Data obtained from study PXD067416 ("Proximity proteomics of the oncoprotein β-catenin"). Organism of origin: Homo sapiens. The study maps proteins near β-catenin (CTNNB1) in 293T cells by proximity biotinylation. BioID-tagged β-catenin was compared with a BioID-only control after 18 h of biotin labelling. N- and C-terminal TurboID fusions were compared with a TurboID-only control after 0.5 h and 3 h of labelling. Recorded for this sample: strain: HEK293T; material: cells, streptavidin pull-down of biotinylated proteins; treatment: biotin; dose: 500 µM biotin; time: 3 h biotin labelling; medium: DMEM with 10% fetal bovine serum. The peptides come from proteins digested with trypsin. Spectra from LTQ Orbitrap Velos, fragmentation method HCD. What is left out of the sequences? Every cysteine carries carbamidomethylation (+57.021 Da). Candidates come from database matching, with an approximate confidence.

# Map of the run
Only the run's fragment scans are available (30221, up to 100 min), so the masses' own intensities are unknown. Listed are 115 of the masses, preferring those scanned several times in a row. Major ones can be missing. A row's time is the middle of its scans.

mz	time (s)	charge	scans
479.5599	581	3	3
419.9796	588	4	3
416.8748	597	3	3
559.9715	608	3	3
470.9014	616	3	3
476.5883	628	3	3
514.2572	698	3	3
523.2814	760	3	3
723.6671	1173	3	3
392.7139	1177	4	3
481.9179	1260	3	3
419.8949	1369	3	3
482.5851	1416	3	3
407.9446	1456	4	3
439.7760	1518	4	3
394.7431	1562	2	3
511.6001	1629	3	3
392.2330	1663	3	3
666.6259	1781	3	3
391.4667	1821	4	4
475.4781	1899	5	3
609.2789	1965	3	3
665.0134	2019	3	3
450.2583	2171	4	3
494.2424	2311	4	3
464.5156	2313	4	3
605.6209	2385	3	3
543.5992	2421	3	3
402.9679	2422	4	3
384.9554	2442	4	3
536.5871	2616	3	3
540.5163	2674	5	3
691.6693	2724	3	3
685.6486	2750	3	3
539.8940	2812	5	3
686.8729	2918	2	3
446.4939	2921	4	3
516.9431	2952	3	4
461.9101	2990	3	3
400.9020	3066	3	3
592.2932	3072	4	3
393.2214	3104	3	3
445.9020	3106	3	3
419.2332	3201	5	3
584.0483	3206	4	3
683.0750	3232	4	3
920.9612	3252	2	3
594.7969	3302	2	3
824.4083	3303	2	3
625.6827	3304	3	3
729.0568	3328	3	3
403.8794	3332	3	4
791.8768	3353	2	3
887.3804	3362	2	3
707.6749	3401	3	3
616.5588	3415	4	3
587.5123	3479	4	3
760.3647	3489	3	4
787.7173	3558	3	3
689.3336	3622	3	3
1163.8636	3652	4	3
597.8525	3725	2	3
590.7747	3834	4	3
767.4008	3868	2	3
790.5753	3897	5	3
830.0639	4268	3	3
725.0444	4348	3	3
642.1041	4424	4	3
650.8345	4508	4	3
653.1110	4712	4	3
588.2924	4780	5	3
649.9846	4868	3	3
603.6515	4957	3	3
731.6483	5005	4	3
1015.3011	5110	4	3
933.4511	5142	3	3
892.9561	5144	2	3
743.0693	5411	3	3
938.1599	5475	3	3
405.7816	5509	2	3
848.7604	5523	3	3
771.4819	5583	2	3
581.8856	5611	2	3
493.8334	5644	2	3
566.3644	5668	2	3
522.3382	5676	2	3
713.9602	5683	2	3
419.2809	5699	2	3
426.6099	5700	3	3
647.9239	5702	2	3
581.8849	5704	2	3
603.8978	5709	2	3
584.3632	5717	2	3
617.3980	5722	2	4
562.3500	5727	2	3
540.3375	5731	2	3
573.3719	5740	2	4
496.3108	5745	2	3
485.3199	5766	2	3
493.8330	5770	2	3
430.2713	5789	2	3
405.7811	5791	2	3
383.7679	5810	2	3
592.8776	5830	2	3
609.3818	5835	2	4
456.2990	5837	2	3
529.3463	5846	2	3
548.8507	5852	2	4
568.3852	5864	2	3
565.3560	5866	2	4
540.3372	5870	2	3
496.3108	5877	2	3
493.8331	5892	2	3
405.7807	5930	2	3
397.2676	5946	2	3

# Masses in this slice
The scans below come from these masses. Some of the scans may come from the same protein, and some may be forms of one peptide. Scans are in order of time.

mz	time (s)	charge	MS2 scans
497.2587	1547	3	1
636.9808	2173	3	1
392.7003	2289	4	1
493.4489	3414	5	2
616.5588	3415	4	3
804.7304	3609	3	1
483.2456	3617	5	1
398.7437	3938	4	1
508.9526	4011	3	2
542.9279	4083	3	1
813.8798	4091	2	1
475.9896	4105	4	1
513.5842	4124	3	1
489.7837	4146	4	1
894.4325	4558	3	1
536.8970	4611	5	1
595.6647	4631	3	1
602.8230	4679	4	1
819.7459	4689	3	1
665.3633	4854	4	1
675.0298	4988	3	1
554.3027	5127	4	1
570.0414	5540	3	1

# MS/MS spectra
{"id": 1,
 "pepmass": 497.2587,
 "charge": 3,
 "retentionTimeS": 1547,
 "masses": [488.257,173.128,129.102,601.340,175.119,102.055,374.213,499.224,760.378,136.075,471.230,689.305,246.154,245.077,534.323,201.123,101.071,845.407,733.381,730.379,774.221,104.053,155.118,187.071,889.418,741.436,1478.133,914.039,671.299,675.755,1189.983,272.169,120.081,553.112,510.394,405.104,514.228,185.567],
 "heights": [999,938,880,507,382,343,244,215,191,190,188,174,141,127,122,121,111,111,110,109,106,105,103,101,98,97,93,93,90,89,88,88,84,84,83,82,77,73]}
Peak labels:
101.071  imm(Q)
102.055  imm(E)
173.128  a2
175.119  y1
201.123  b2
245.077  internal DE
246.154  y2
374.213  y3
471.230  y4-NH3
488.257  y4
601.340  y5
730.379  y6
760.378  b7
845.407  y7
889.418  b8
Interpretation: SLKSTQDEINQAR
Estimated probability: 0.99
From: Epidermal growth factor receptor substrate 15-like 1 (EPS15L1, Q9UBC2)

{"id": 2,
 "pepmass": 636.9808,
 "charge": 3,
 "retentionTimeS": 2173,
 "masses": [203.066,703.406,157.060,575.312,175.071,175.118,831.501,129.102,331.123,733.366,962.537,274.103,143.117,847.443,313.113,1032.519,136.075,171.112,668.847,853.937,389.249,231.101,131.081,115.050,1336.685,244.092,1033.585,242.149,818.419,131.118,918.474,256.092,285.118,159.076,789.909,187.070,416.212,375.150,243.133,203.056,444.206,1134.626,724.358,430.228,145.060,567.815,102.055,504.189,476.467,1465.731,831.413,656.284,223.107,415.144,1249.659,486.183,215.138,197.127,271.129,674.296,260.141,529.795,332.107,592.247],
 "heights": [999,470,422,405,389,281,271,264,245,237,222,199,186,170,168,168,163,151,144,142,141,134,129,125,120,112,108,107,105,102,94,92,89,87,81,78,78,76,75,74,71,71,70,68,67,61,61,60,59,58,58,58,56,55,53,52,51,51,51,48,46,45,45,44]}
Peak labels:
102.055  imm(E)
143.117  internal GL-CO
159.076  internal DA-CO
171.112  internal GL
175.071  a2
175.118  y1
187.070  internal DA
197.127  internal TL-H2O
203.066  b2
215.138  internal TL
242.149  internal AGL
243.133  internal LE
244.092  internal DAG
256.092  b3-H2O
260.141  internal MK
274.103  b3
313.113  b4-H2O
331.123  b4
332.107  internal ESD
375.150  internal SDTA
389.249  y3
416.212  a5
444.206  b5
567.815  y10²⁺
575.312  y5
668.847  y12²⁺
703.406  y6
724.358  y13-H2O²⁺
733.366  y13²⁺
789.909  y14²⁺
818.419  y15²⁺
831.501  y7
853.937  y16²⁺
962.537  y8
1033.585  y9
1134.626  y10
1249.659  y11
1336.685  y12
1465.731  y13
Interpretation: SDAGLESDTAMKKGETLR
Estimated probability: 0.99
From: Nucleolar RNA helicase 2 (DDX21, Q9NR30)

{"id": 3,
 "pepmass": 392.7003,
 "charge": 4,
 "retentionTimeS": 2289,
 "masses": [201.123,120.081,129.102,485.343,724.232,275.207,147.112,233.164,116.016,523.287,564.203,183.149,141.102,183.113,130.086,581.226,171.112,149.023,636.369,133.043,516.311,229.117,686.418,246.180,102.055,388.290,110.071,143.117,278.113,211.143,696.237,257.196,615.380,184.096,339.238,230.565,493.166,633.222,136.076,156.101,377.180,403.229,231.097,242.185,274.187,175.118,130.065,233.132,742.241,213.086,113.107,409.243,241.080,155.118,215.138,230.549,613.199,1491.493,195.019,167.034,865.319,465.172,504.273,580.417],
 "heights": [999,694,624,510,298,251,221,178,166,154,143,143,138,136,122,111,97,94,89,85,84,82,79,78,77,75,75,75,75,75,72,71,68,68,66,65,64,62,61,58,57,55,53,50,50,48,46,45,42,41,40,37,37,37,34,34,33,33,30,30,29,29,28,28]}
Peak labels:
102.055  imm(E)
110.071  imm(H)
129.102  y1-H2O
130.086  y1-NH3
133.043  imm(C(cam))
147.112  y1
201.123  a2
229.117  b2
257.196  y2-H2O
275.207  y2
339.238  internal PIK
388.290  y3
485.343  y4
Interpretation: DLEEDHACIPIKK
Estimated probability: 0.90
From: Elongation factor 2 (EEF2, P13639)

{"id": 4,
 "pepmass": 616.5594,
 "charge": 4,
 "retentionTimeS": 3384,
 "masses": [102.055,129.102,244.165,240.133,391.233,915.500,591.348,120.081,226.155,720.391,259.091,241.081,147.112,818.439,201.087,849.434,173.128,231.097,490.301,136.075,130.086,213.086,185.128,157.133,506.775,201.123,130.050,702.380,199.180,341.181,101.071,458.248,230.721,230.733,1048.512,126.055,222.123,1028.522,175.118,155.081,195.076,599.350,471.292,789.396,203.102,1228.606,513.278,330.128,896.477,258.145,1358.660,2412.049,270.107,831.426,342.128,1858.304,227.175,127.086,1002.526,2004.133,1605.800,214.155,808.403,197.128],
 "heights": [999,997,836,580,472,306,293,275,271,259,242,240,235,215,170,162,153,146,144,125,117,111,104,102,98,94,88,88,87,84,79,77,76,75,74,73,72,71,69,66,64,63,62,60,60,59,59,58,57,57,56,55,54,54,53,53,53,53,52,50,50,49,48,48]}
Peak labels:
102.055  a1
120.081  imm(F)
129.102  y1-H2O
130.086  y1-NH3
147.112  y1
157.133  internal IA-CO
173.128  internal TV-CO
185.128  internal IA
201.087  internal AE
201.123  internal TV
203.102  internal TE-CO
213.086  internal TE-H2O
226.155  y2-H2O
231.097  internal TE
240.133  b2-H2O
241.081  internal EE-H2O
244.165  y2
258.145  b2
259.091  internal EE
330.128  internal AEE
391.233  y3
490.301  y4
591.348  y5
702.380  y6-H2O
720.391  y6
831.426  y7-H2O
849.434  y7
896.477  b8-H2O
Interpretation: EKPKSDKTEEIAEEEETVFPK
Estimated probability: 0.90
From: Nucleolar RNA helicase 2 (DDX21, Q9NR30)

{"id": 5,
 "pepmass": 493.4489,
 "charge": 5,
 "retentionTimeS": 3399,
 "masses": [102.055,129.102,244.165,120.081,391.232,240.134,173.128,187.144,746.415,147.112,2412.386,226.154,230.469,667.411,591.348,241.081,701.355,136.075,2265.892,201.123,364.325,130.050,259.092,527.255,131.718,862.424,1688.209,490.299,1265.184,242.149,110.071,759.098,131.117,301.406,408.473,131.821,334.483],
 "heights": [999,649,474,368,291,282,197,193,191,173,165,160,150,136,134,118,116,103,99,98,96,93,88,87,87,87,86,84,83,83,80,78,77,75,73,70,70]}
Same neutral mass as scan 4, in a different charge state and at about the same time. Shared peaks include scan 4's y1, y2, y3, y4 and y5.
Peak labels:
102.055  a1
120.081  imm(F)
129.102  y1-H2O
147.112  y1
173.128  internal TV-CO
201.123  internal TV
226.154  y2-H2O
240.134  b2-H2O
241.081  internal EE-H2O
242.149  b4²⁺
244.165  y2
259.092  internal EE
391.232  y3
490.299  y4
591.348  y5
Interpretation: EKPKSDKTEEIAEEEETVFPK
Estimated probability: 0.90
From: Nucleolar RNA helicase 2 (DDX21, Q9NR30)

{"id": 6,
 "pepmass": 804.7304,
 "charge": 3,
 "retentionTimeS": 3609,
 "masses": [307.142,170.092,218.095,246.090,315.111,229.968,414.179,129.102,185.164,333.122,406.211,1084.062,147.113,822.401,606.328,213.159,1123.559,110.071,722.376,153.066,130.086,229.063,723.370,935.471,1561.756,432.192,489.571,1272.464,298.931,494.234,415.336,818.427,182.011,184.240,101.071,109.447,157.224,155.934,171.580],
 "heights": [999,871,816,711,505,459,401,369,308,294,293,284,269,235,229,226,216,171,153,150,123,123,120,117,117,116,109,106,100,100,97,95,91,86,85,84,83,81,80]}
Peak labels:
110.071  imm(H)
129.102  y1-H2O
130.086  y1-NH3
147.113  y1
185.164  internal VI-CO
213.159  internal VI
218.095  a2
229.063  b2-NH3
246.090  b2
307.142  y2
315.111  b3-H2O
333.122  b3
406.211  y3
414.179  b4-H2O
432.192  b4
606.328  y5
723.370  y13²⁺
822.401  y7
1084.062  y20²⁺
1123.559  y10
Interpretation: NMSVIAHVDHGKSTLTDSLVCK
Estimated probability: 0.90
From: Elongation factor 2 (EEF2, P13639)

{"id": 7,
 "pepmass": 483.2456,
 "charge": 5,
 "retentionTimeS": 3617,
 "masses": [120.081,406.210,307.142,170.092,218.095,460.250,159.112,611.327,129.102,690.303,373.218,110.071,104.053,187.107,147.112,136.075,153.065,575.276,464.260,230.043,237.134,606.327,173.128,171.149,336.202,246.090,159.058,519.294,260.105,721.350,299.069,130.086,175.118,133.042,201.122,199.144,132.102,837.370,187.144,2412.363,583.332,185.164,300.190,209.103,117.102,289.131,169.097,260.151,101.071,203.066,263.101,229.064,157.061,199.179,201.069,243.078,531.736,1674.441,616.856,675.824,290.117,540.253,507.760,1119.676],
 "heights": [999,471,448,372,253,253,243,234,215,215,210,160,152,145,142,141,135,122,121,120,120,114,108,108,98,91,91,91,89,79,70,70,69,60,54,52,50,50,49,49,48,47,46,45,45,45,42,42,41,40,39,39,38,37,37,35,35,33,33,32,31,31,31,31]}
Same neutral mass as scan 6, in a different charge state and at about the same time. Recurring here: that scan's b2, y1, y2, y3 and y5.
Peak labels:
104.053  imm(M)
110.071  imm(H)
129.102  y1-H2O
130.086  y1-NH3
133.042  imm(C(cam))
147.112  y1
218.095  a2
229.064  b2-NH3
246.090  b2
260.151  y4²⁺
289.131  y2-H2O
290.117  y2-NH3
300.190  internal SVI
307.142  y2
406.210  y3
519.294  y4
606.327  y5
721.350  y6
Interpretation: NMSVIAHVDHGKSTLTDSLVCK
Estimated probability: 0.90
From: Elongation factor 2 (EEF2, P13639)

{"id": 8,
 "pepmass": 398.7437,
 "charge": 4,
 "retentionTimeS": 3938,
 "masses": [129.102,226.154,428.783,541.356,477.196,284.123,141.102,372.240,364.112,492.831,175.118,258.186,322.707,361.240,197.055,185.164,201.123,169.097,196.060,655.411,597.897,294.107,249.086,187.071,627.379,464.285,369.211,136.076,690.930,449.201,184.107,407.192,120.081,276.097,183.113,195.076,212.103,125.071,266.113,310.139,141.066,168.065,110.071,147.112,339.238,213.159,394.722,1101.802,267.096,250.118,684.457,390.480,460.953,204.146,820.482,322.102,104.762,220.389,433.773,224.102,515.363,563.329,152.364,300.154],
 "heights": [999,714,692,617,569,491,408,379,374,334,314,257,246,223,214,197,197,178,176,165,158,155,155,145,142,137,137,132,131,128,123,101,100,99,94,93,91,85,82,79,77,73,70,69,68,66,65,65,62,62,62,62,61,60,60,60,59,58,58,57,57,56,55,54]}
Peak labels:
175.118  y1
184.107  a2
195.076  b2-NH3
212.103  b2
258.186  y4²⁺
266.113  b3-NH3
284.123  internal PAD
300.154  internal ADL
322.707  y5²⁺
339.238  internal LPK
361.240  y9³⁺
372.240  y6²⁺
428.783  y7²⁺
460.953  y12³⁺
492.831  y8²⁺
515.363  y4
541.356  y9²⁺
597.897  y10²⁺
627.379  y5-NH3
655.411  y11²⁺
690.930  y12²⁺
Interpretation: NPADLPKLVEGLK(me3)R
Estimated probability: 0.85
From: Elongation factor 2 (EEF2, P13639)

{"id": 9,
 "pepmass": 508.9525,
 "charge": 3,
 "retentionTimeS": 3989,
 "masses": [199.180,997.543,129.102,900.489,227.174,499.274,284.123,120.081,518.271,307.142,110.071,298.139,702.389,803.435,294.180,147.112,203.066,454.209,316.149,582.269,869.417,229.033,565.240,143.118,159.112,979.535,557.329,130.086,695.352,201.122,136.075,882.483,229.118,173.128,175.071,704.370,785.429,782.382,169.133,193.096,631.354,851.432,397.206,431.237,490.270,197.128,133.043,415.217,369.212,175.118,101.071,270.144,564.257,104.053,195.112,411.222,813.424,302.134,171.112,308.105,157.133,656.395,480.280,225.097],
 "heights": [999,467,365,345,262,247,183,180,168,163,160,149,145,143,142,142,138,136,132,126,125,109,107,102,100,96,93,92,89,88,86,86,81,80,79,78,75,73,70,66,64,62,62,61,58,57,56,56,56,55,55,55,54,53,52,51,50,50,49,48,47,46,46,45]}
Peak labels:
110.071  imm(H)
120.081  imm(F)
129.102  y1-H2O
130.086  y1-NH3
147.112  y1
169.133  internal VP-CO
173.128  internal IS-CO
175.071  internal DS-CO
195.112  internal PP
197.128  internal VP
199.180  a2
201.122  internal IS
203.066  internal DS
225.097  internal SH
227.174  b2
229.118  internal LD
270.144  internal PTA
284.123  internal DSV-H2O
294.180  y2
298.139  internal LDS-H2O
302.134  internal DSV
316.149  internal LDS
411.222  b4-H2O
415.217  internal LDSV
431.237  y3
480.280  internal PPTAI
490.270  y9-H2O²⁺
499.274  y9²⁺
518.271  y4
631.354  y5
702.389  y6
785.429  y7-H2O
803.435  y7
882.483  y8-H2O
900.489  y8
979.535  y9-H2O
997.543  y9
Interpretation: LLDSVPPTAISHFK
Estimated probability: 0.99
From: Nucleolar RNA helicase 2 (DDX21, Q9NR30)
Further peaks fit a co-eluting peptide: LKDSLVSSLQFCK (3+), giving y2 307.142, y3 454.209, b5 557.329, y4 582.269, b6 656.395, y5 695.352, y6 782.382, y7 869.417

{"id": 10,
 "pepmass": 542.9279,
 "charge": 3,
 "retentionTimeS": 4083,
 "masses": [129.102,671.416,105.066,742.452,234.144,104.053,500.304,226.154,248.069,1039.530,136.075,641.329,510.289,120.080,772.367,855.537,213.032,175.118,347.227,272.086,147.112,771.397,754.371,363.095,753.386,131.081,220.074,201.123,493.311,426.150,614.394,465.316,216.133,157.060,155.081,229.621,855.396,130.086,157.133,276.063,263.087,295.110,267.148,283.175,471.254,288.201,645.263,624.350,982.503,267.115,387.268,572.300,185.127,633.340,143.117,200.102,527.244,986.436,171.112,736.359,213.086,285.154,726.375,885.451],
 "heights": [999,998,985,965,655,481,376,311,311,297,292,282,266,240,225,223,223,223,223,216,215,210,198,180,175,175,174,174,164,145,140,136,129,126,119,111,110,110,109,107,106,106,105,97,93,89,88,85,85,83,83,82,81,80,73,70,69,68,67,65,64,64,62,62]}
Peak labels:
104.053  imm(M)
129.102  y1-H2O
130.086  y1-NH3
136.075  imm(Y)
147.112  y1
216.133  y2-H2O
220.074  a2
234.144  y2
248.069  b2
283.175  internal PKG
347.227  y3
363.095  b3
426.150  internal MMY
493.311  internal PKGPL
510.289  y4
624.350  internal PKGPLM
641.329  y5
645.263  b6
772.367  y6
855.396  b8
885.451  y7
982.503  y8
986.436  b9
1039.530  y9
Interpretation: SCDPKGPLMMYISK
Estimated probability: 0.99
From: Elongation factor 2 (EEF2, P13639)
Further peaks fit a co-eluting peptide: QATKDAGVIAGLNVLR (3+), giving y1 175.118, b2 200.102, y2 288.201, y3 387.268, y5 614.394, y6 671.416, y7 742.452, b8 771.397, y8 855.537

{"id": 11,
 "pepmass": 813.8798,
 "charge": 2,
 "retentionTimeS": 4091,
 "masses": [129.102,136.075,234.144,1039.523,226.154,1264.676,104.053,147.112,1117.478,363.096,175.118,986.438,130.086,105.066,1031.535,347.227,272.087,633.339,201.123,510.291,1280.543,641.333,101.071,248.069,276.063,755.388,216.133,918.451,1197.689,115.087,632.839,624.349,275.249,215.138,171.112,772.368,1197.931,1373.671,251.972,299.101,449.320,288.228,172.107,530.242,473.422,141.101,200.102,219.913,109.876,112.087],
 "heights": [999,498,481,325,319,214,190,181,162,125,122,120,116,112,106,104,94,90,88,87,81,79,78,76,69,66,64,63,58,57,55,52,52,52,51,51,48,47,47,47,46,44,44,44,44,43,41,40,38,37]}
The same neutral mass as scan 10, at another charge and at about the same time. Shared peaks include that scan's b9, y1, y2, y3, y4, y5, y6 and y9.
Peak labels:
104.053  imm(M)
129.102  y1-H2O
130.086  y1-NH3
136.075  imm(Y)
147.112  y1
201.123  internal IS
216.133  y2-H2O
226.154  internal PK
234.144  y2
248.069  b2
276.063  internal CD
347.227  y3
363.096  b3
510.291  y4
624.349  internal PKGPLM
632.839  y11²⁺
641.333  y5
772.368  y6
986.438  b9
1039.523  y9
1117.478  b10
1264.676  y11
1280.543  b11
Interpretation: SCDPKGPLMMYISK
Estimated probability: 0.90
From: Elongation factor 2 (EEF2, P13639)

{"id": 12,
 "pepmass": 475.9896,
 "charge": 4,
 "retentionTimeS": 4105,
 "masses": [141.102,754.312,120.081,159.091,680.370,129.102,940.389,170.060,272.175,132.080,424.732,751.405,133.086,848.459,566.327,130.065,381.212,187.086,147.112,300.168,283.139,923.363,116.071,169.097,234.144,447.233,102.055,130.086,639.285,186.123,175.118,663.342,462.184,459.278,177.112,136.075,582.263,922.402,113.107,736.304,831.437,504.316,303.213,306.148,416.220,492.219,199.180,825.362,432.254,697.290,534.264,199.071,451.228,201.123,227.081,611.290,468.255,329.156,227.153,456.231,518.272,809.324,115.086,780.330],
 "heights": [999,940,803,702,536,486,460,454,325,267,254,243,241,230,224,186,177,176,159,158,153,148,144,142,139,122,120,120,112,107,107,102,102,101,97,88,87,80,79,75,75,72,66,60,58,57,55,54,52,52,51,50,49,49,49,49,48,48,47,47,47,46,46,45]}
Peak labels:
120.081  imm(F)
129.102  y1-H2O
130.086  y1-NH3
136.075  imm(Y)
147.112  y1
159.091  imm(W)
234.144  y2
272.175  a2
283.139  internal PAN
300.168  b2
306.148  b5-NH3²⁺
329.156  internal GDR
381.212  y3
416.220  y8-NH3²⁺
424.732  y8²⁺
447.233  internal NGKF
468.255  internal PANGK
492.219  internal GDRY
566.327  y5
582.263  internal DRYF
611.290  b10²⁺
663.342  y6-NH3
680.370  y6
751.405  y7
831.437  y8-NH3
848.459  y8
Interpretation: LWGDRYFDPANGKFSK
Estimated probability: 0.98
From: Elongation factor 2 (EEF2, P13639)

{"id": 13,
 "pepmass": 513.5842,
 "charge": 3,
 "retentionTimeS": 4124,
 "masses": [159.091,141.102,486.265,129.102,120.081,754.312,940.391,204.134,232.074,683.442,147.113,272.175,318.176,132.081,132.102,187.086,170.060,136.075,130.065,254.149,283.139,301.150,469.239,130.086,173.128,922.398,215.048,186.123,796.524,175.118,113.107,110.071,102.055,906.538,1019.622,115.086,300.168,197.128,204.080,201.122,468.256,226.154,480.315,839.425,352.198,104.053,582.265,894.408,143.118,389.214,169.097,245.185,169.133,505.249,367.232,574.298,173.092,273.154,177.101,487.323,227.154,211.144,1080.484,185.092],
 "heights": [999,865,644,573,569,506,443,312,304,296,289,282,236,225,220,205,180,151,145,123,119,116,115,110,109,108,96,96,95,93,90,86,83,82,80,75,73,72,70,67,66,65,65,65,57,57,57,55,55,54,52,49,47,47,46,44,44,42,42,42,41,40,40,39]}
Against scan 12, this peptide measures about 362.20 Da lighter. Shared peaks include that scan's b2 and y1. Shifted by that mass: scan 12's y5 to 204.134 (y2 here), y6 to 318.176 (y3 here), y7 to 389.214 (y4 here), y8 to 486.265 (y5 here).
Peak labels:
120.081  imm(F)
129.102  y1-H2O
130.086  y1-NH3
136.075  imm(Y)
147.113  y1
159.091  imm(W)
186.123  y2-H2O
204.134  y2
272.175  a2
283.139  internal PAN
300.168  b2
301.150  y6²⁺
318.176  y3
389.214  y4
469.239  y5-NH3
486.265  y5
582.265  internal DRYF
Interpretation: LWGDRYFDPANGK
Estimated probability: 0.95
From: Elongation factor 2 (EEF2, P13639)

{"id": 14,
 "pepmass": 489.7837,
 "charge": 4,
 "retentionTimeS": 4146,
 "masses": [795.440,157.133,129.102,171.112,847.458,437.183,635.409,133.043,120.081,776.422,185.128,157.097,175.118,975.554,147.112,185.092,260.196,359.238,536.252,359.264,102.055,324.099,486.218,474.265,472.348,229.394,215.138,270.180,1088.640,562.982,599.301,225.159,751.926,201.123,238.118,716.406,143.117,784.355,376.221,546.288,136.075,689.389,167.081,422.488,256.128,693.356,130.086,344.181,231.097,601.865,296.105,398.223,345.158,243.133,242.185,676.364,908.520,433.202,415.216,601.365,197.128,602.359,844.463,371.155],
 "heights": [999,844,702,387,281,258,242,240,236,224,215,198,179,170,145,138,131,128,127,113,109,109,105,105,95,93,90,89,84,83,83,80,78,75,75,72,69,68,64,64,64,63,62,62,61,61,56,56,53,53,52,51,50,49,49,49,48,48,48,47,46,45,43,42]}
Peak labels:
102.055  imm(E)
143.117  a2
171.112  b2
175.118  y1
238.118  internal PSA-H2O
242.185  a3
256.128  internal PSA
270.180  b3
344.181  internal TEI
359.238  y3
415.216  internal ATEI
422.488  y16⁴⁺
474.265  y4
486.218  internal PSATE
562.982  y16³⁺
599.301  internal PSATEI
601.365  y11²⁺
601.865  y11²⁺ 13C
602.359  y5
689.389  y6
716.406  y13²⁺
751.926  y14²⁺
776.422  y7
795.440  y15²⁺
847.458  y8
975.554  y9
1088.640  y10
Interpretation: IGVPSATEIIKASSKDAIR
Estimated probability: 0.99
From: Nucleolar RNA helicase 2 (DDX21, Q9NR30)

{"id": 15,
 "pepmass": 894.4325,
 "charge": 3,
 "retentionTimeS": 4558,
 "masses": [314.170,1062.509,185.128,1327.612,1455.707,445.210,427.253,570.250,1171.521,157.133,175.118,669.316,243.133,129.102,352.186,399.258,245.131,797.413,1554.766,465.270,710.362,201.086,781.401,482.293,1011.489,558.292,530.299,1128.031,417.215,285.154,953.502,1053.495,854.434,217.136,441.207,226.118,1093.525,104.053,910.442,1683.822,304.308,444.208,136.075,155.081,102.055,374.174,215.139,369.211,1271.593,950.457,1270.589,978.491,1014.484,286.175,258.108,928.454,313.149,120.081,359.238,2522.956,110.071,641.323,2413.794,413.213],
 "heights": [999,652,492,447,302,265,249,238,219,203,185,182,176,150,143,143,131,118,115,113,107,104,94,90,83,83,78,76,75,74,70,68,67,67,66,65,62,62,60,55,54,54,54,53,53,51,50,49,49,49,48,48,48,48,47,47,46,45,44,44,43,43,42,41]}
Peak labels:
102.055  imm(E)
104.053  imm(M)
136.075  imm(Y)
155.081  internal PG
157.133  a2
175.118  y1
185.128  b2
201.086  internal AE
215.139  internal EL-CO
217.136  internal LM-CO
226.118  internal PGA
243.133  internal EL
245.131  internal LM
258.108  internal GAE
286.175  a3
313.149  internal PGAS
314.170  b3
359.238  y3
374.174  internal ELM
399.258  a4
427.253  b4
441.207  internal PGASGA
445.210  internal AELM
530.299  a5
558.292  b5
710.362  y6
781.401  y7
910.442  y8
1011.489  y9
1062.509  y21²⁺
1128.031  y22²⁺
1171.521  y10
1270.589  y11
1271.593  y11 13C
1327.612  y12
1455.707  y13
1554.766  y14
1683.822  y15
Interpretation: IAELMPGASGAEVKGVCTEAGMYALR
Estimated probability: 0.90
From: 26S proteasome regulatory subunit 8 (PSMC5, P62195)

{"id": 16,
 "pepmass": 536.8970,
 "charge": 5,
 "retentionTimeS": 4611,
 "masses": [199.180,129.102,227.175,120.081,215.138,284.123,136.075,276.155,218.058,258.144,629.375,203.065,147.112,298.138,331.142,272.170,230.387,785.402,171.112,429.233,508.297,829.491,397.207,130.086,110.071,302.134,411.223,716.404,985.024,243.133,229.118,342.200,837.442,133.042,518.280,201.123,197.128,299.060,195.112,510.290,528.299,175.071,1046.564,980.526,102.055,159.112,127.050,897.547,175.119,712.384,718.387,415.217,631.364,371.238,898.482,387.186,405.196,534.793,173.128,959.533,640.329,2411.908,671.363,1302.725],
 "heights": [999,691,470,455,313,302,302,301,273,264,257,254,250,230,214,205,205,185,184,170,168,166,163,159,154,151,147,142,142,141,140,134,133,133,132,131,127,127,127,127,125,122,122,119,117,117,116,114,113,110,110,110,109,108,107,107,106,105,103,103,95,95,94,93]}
Peak labels:
102.055  imm(E)
110.071  imm(H)
120.081  imm(F)
129.102  y1-H2O
130.086  y1-NH3
147.112  y1
173.128  internal IS-CO
175.071  internal DS-CO
195.112  internal PP
197.128  internal VP
199.180  a2
201.123  internal IS
203.065  internal DS
215.138  internal IE-CO
227.175  b2
229.118  internal LD
243.133  internal IE
258.144  y2-H2O
276.155  y2
284.123  internal DSV-H2O
302.134  internal DSV
342.200  b3
387.186  y3-H2O
405.196  y3
411.223  b4-H2O
415.217  internal LDSV
429.233  b4
510.290  b5-H2O
518.280  y4
528.299  b5
631.364  y5
718.387  y19³⁺
837.442  y14²⁺
959.533  y8
1046.564  y9
1302.725  y11
Interpretation: LLDSVPPTAISHFKQSAEKLIEEK
Estimated probability: 0.99
From: Nucleolar RNA helicase 2 (DDX21, Q9NR30)

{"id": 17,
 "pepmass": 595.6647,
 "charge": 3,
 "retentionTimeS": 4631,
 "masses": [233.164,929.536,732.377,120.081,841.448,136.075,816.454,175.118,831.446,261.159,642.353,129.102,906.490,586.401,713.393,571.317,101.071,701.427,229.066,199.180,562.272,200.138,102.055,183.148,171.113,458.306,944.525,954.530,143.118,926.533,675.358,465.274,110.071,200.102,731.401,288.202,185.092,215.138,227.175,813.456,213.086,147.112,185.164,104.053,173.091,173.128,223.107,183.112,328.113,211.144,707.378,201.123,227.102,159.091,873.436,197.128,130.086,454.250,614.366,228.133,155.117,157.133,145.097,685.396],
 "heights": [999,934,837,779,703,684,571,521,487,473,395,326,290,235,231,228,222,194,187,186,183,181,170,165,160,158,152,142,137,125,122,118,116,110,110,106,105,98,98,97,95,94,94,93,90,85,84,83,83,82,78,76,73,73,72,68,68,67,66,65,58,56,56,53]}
Peak labels:
101.071  imm(Q)
175.118  y1
288.202  y2
562.272  y4
571.317  b5
642.353  b6
675.358  y5
685.396  a7
713.393  b7
732.377  y6
813.456  a8
831.446  y7
841.448  b8
926.533  a9
944.525  y8
954.530  b9
Interpretation: RSVLDAAQIVGLNCLR
Estimated probability: 0.99
From: Heat shock protein 105 kDa (HSPH1, Q92598)

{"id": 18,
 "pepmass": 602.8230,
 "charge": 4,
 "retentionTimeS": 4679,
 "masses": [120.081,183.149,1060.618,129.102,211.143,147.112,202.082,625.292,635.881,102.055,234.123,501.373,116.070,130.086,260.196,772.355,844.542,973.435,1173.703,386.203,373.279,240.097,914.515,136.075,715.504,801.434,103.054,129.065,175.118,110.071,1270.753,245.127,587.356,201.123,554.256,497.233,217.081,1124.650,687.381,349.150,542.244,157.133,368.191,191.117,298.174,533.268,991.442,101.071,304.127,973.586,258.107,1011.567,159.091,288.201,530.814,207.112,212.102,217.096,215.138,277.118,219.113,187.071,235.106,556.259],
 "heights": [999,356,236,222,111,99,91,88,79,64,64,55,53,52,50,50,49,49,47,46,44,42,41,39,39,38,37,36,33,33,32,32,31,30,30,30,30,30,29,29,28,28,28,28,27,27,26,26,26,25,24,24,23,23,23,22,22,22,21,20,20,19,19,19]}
Peak labels:
101.071  imm(Q)
102.055  a1
120.081  imm(F)
129.065  internal GA
129.102  y1-H2O
130.086  y1-NH3
147.112  y1
183.149  internal PI-CO
187.071  internal EG
191.117  internal AF-CO
201.123  internal IS
202.082  internal SN
207.112  internal FS-CO
211.143  internal PI
215.138  internal TI
217.081  internal SE
217.096  internal FS-H2O
219.113  internal AF
235.106  internal FS
240.097  b2-H2O
245.127  internal FP
258.107  b2
260.196  y2
298.174  internal PIS
349.150  internal FSN
368.191  b3-H2O
373.279  y3
386.203  b3
497.233  b4-H2O
501.373  y4
530.814  y9²⁺
554.256  b5-H2O
556.259  internal PISEE
587.356  y10²⁺
625.292  b6-H2O
635.881  y11²⁺
715.504  y6
772.355  b7-H2O
801.434  y14-NH3²⁺
844.542  y7
973.435  b9-H2O
973.586  y8
991.442  b9
1060.618  y9
1173.703  y10
1270.753  y11
Interpretation: EQKEGAFSNFPISEETIKLLK
Estimated probability: 0.99
From: Nucleolar RNA helicase 2 (DDX21, Q9NR30) (or a close relative)

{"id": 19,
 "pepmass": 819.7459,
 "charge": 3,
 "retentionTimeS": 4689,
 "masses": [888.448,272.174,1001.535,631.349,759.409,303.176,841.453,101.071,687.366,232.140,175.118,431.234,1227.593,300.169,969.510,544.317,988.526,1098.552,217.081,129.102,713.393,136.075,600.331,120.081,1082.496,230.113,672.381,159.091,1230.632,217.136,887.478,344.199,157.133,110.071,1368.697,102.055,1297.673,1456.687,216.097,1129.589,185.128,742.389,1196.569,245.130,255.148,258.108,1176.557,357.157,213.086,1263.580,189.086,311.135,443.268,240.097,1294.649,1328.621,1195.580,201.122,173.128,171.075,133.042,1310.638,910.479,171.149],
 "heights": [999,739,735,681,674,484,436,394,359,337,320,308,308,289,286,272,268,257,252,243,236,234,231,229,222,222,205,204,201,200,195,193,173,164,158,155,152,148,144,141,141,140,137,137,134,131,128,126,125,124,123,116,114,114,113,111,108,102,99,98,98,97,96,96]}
Peak labels:
101.071  imm(Q)
102.055  imm(E)
173.128  internal SI-CO
175.118  y1
189.086  a2
201.122  internal SI
216.097  internal QS
217.081  b2
230.113  internal TQ
232.140  y2
240.097  internal QE-H2O
258.108  internal QE
303.176  y3
431.234  y4
544.317  y5
631.349  y6
713.393  b6
742.389  y7-NH3
759.409  y7
841.453  b7
888.448  y8
969.510  b8
1001.535  y9
1098.552  b9
1129.589  y10
1227.593  b10
1230.632  y11
1310.638  b11-H2O
1456.687  b12
Interpretation: SELNRLQQEETQLEQSIQAGR
Estimated probability: 0.99
From: Epidermal growth factor receptor substrate 15-like 1 (EPS15L1, Q9UBC2)

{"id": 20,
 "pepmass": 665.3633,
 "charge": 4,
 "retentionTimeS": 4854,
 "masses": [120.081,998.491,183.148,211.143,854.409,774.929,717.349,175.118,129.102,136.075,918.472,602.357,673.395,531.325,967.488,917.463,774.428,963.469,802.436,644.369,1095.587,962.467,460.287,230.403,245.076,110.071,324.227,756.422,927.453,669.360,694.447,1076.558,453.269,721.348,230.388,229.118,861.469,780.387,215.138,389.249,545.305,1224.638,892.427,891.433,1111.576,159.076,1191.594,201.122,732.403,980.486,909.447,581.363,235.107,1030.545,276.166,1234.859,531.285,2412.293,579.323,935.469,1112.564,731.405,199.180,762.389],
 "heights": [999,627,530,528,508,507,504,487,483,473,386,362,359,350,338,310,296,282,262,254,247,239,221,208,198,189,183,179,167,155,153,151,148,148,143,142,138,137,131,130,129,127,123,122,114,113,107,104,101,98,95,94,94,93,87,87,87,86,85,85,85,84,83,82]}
Peak labels:
110.071  imm(H)
120.081  imm(F)
159.076  b2
175.118  y1
324.227  internal IPL
453.269  internal PLIE
531.285  y4
581.363  internal PLIEK
669.360  y11²⁺
694.447  internal PLIEKL
717.349  y6
774.428  y13²⁺
774.929  y13²⁺ 13C
780.387  b8
854.409  y7
909.447  b9-H2O
927.453  b9
967.488  y8
980.486  b10-H2O
998.491  b10
1095.587  y9
1111.576  b11
1191.594  b12-NH3
1224.638  y10
Interpretation: TGTGKTFSFAIPLIEKLHGELQDR
Estimated probability: 0.99
From: Nucleolar RNA helicase 2 (DDX21, Q9NR30)

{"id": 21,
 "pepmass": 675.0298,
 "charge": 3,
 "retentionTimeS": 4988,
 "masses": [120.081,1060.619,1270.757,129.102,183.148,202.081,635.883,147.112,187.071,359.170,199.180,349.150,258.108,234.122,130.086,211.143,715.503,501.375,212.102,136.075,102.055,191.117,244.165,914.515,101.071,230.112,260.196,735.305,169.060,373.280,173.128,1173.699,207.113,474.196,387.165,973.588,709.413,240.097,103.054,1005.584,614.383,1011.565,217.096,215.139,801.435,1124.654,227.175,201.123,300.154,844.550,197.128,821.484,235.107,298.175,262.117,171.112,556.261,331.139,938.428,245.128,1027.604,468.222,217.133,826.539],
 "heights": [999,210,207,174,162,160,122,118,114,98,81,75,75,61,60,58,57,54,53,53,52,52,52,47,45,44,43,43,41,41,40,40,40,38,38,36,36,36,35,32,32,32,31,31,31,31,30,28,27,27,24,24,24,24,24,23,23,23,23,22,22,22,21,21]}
Compared with scan 18, the neutral mass is about 385.20 Da lighter. The peaks in common include that scan's y4, y6, y7, y8, y9, y10, y11 and y11²⁺.
Peak labels:
102.055  a1
120.081  imm(F)
129.102  y1-H2O
130.086  y1-NH3
147.112  y1
169.060  b2-H2O
173.128  internal IS-CO
183.148  internal PI-CO
187.071  b2
197.128  internal TI-H2O
199.180  internal LL-CO
201.123  internal IS
202.081  internal SN
207.113  internal FS-CO
211.143  internal PI
215.139  internal TI
217.096  internal FS-H2O
217.133  internal FP-CO
227.175  internal LL
230.112  a3
234.122  internal NF-CO
235.107  internal FS
240.097  b3-H2O
245.128  internal FP
258.108  b3
260.196  y2
262.117  internal NF
298.175  internal PIS
331.139  internal FSN-H2O
349.150  internal FSN
359.170  internal NFP
373.280  y3
387.165  b4-H2O
474.196  b5-H2O
501.375  y4
556.261  internal PISEE
635.883  y11²⁺
709.413  y12²⁺
715.503  y6
735.305  b7-H2O
801.435  y14-NH3²⁺
826.539  y7-H2O
844.550  y7
973.588  y8
1060.619  y9
1173.699  y10
1270.757  y11
Interpretation: EGAFSNFPISEETIKLLK
Estimated probability: 0.99
From: Nucleolar RNA helicase 2 (DDX21, Q9NR30) (or a close relative)

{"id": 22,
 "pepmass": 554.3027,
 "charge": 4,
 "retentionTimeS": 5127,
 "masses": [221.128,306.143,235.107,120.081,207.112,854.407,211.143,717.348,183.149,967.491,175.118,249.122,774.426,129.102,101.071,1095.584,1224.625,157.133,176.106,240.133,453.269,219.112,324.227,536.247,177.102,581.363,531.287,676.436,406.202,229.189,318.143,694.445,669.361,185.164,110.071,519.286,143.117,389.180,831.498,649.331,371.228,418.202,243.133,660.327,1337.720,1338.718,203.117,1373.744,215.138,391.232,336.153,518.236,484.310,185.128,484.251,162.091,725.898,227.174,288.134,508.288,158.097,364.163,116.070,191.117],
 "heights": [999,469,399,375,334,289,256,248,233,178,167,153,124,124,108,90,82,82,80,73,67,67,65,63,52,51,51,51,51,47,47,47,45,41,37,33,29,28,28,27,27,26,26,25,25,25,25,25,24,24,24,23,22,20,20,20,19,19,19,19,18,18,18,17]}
Compared with scan 20, the neutral mass is about 444.24 Da lighter. Recurring here: scan 20's y4, y6, y7, y8, y9, y10, y11²⁺ and y13²⁺. Moved by the same mass: that scan's b8 to 336.153 (b3 here).
Peak labels:
101.071  imm(Q)
110.071  imm(H)
120.081  imm(F)
157.133  internal AI-CO
175.118  y1
183.149  internal IP-CO
185.128  internal AI
191.117  internal FA-CO
207.112  internal FS-CO
211.143  internal IP
215.138  internal IE-CO
219.112  internal FA
221.128  a2
227.174  internal LI
235.107  internal FS
243.133  internal IE
249.122  b2
288.134  internal SFA-H2O
306.143  internal SFA
318.143  b3-H2O
324.227  internal IPL
336.153  b3
371.228  internal IEK
418.202  y3
453.269  internal PLIE
484.251  y8²⁺
484.310  internal LIEK
508.288  internal EKLH
531.287  y4
536.247  b5-H2O
581.363  internal PLIEK
649.331  b6-H2O
660.327  y5
669.361  y11²⁺
694.445  internal PLIEKL
717.348  y6
725.898  y12²⁺
774.426  y13²⁺
854.407  y7
967.491  y8
1095.584  y9
1224.625  y10
1337.720  y11
1338.718  y11 13C
Interpretation: TFSFAIPLIEKLHGELQDR
Estimated probability: 0.99
From: Nucleolar RNA helicase 2 (DDX21, Q9NR30)

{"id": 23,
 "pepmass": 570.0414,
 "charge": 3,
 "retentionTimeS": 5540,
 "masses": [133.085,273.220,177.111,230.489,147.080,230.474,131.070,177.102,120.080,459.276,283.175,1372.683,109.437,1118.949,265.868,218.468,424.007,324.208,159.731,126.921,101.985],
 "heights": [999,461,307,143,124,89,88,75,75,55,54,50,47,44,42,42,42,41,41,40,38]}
Peak labels: -
Interpretation: unidentified

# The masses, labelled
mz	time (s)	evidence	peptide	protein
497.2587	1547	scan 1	SLKSTQDEINQAR	EPS15L1
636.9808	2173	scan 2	SDAGLESDTAMKKGETLR	DDX21
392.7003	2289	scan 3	DLEEDHACIPIKK	EEF2
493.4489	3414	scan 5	EKPKSDKTEEIAEEEETVFPK	DDX21
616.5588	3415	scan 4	EKPKSDKTEEIAEEEETVFPK	DDX21
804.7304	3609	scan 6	NMSVIAHVDHGKSTLTDSLVCK	EEF2
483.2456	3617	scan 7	NMSVIAHVDHGKSTLTDSLVCK	EEF2
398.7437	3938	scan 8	NPADLPKLVEGLK(me3)R	EEF2
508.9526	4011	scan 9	LLDSVPPTAISHFK	DDX21
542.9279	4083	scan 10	SCDPKGPLMMYISK	EEF2
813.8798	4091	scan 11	SCDPKGPLMMYISK	EEF2
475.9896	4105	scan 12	LWGDRYFDPANGKFSK	EEF2
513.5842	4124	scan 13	LWGDRYFDPANGK	EEF2
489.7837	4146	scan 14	IGVPSATEIIKASSKDAIR	DDX21
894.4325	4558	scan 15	IAELMPGASGAEVKGVCTEAGMYALR	PSMC5
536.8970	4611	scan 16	LLDSVPPTAISHFKQSAEKLIEEK	DDX21
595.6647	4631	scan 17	RSVLDAAQIVGLNCLR	HSPH1
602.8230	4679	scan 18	EQKEGAFSNFPISEETIKLLK	DDX21 (or a close relative)
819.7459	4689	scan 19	SELNRLQQEETQLEQSIQAGR	EPS15L1
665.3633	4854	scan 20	TGTGKTFSFAIPLIEKLHGELQDR	DDX21
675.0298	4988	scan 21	EGAFSNFPISEETIKLLK	DDX21 (or a close relative)
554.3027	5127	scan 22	TFSFAIPLIEKLHGELQDR	DDX21
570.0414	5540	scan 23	no label	-

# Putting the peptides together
- Scans 1 and 19: 2 peptides of Epidermal growth factor receptor substrate 15-like 1 (EPS15L1, Q9UBC2). These scans cover residues 503-523 and 532-544 of its 864 residues.
- Scans 2, 4, 5, 9, 14, 16, 18, 20, 21 and 22: 9 peptides of Nucleolar RNA helicase 2 (DDX21, Q9NR30). These scans cover residues 7-24, 34-54, 182-202, 232-255 and 563-605 of its 783 residues. 2 of the peptides could also come from a close relative.
- Scans 3, 6, 7, 8, 10, 11, 12 and 13: 6 peptides of Elongation factor 2 (EEF2, P13639). These scans cover residues 21-42, 260-275, 387-400, 513-526 and 560-572 of its 858 residues.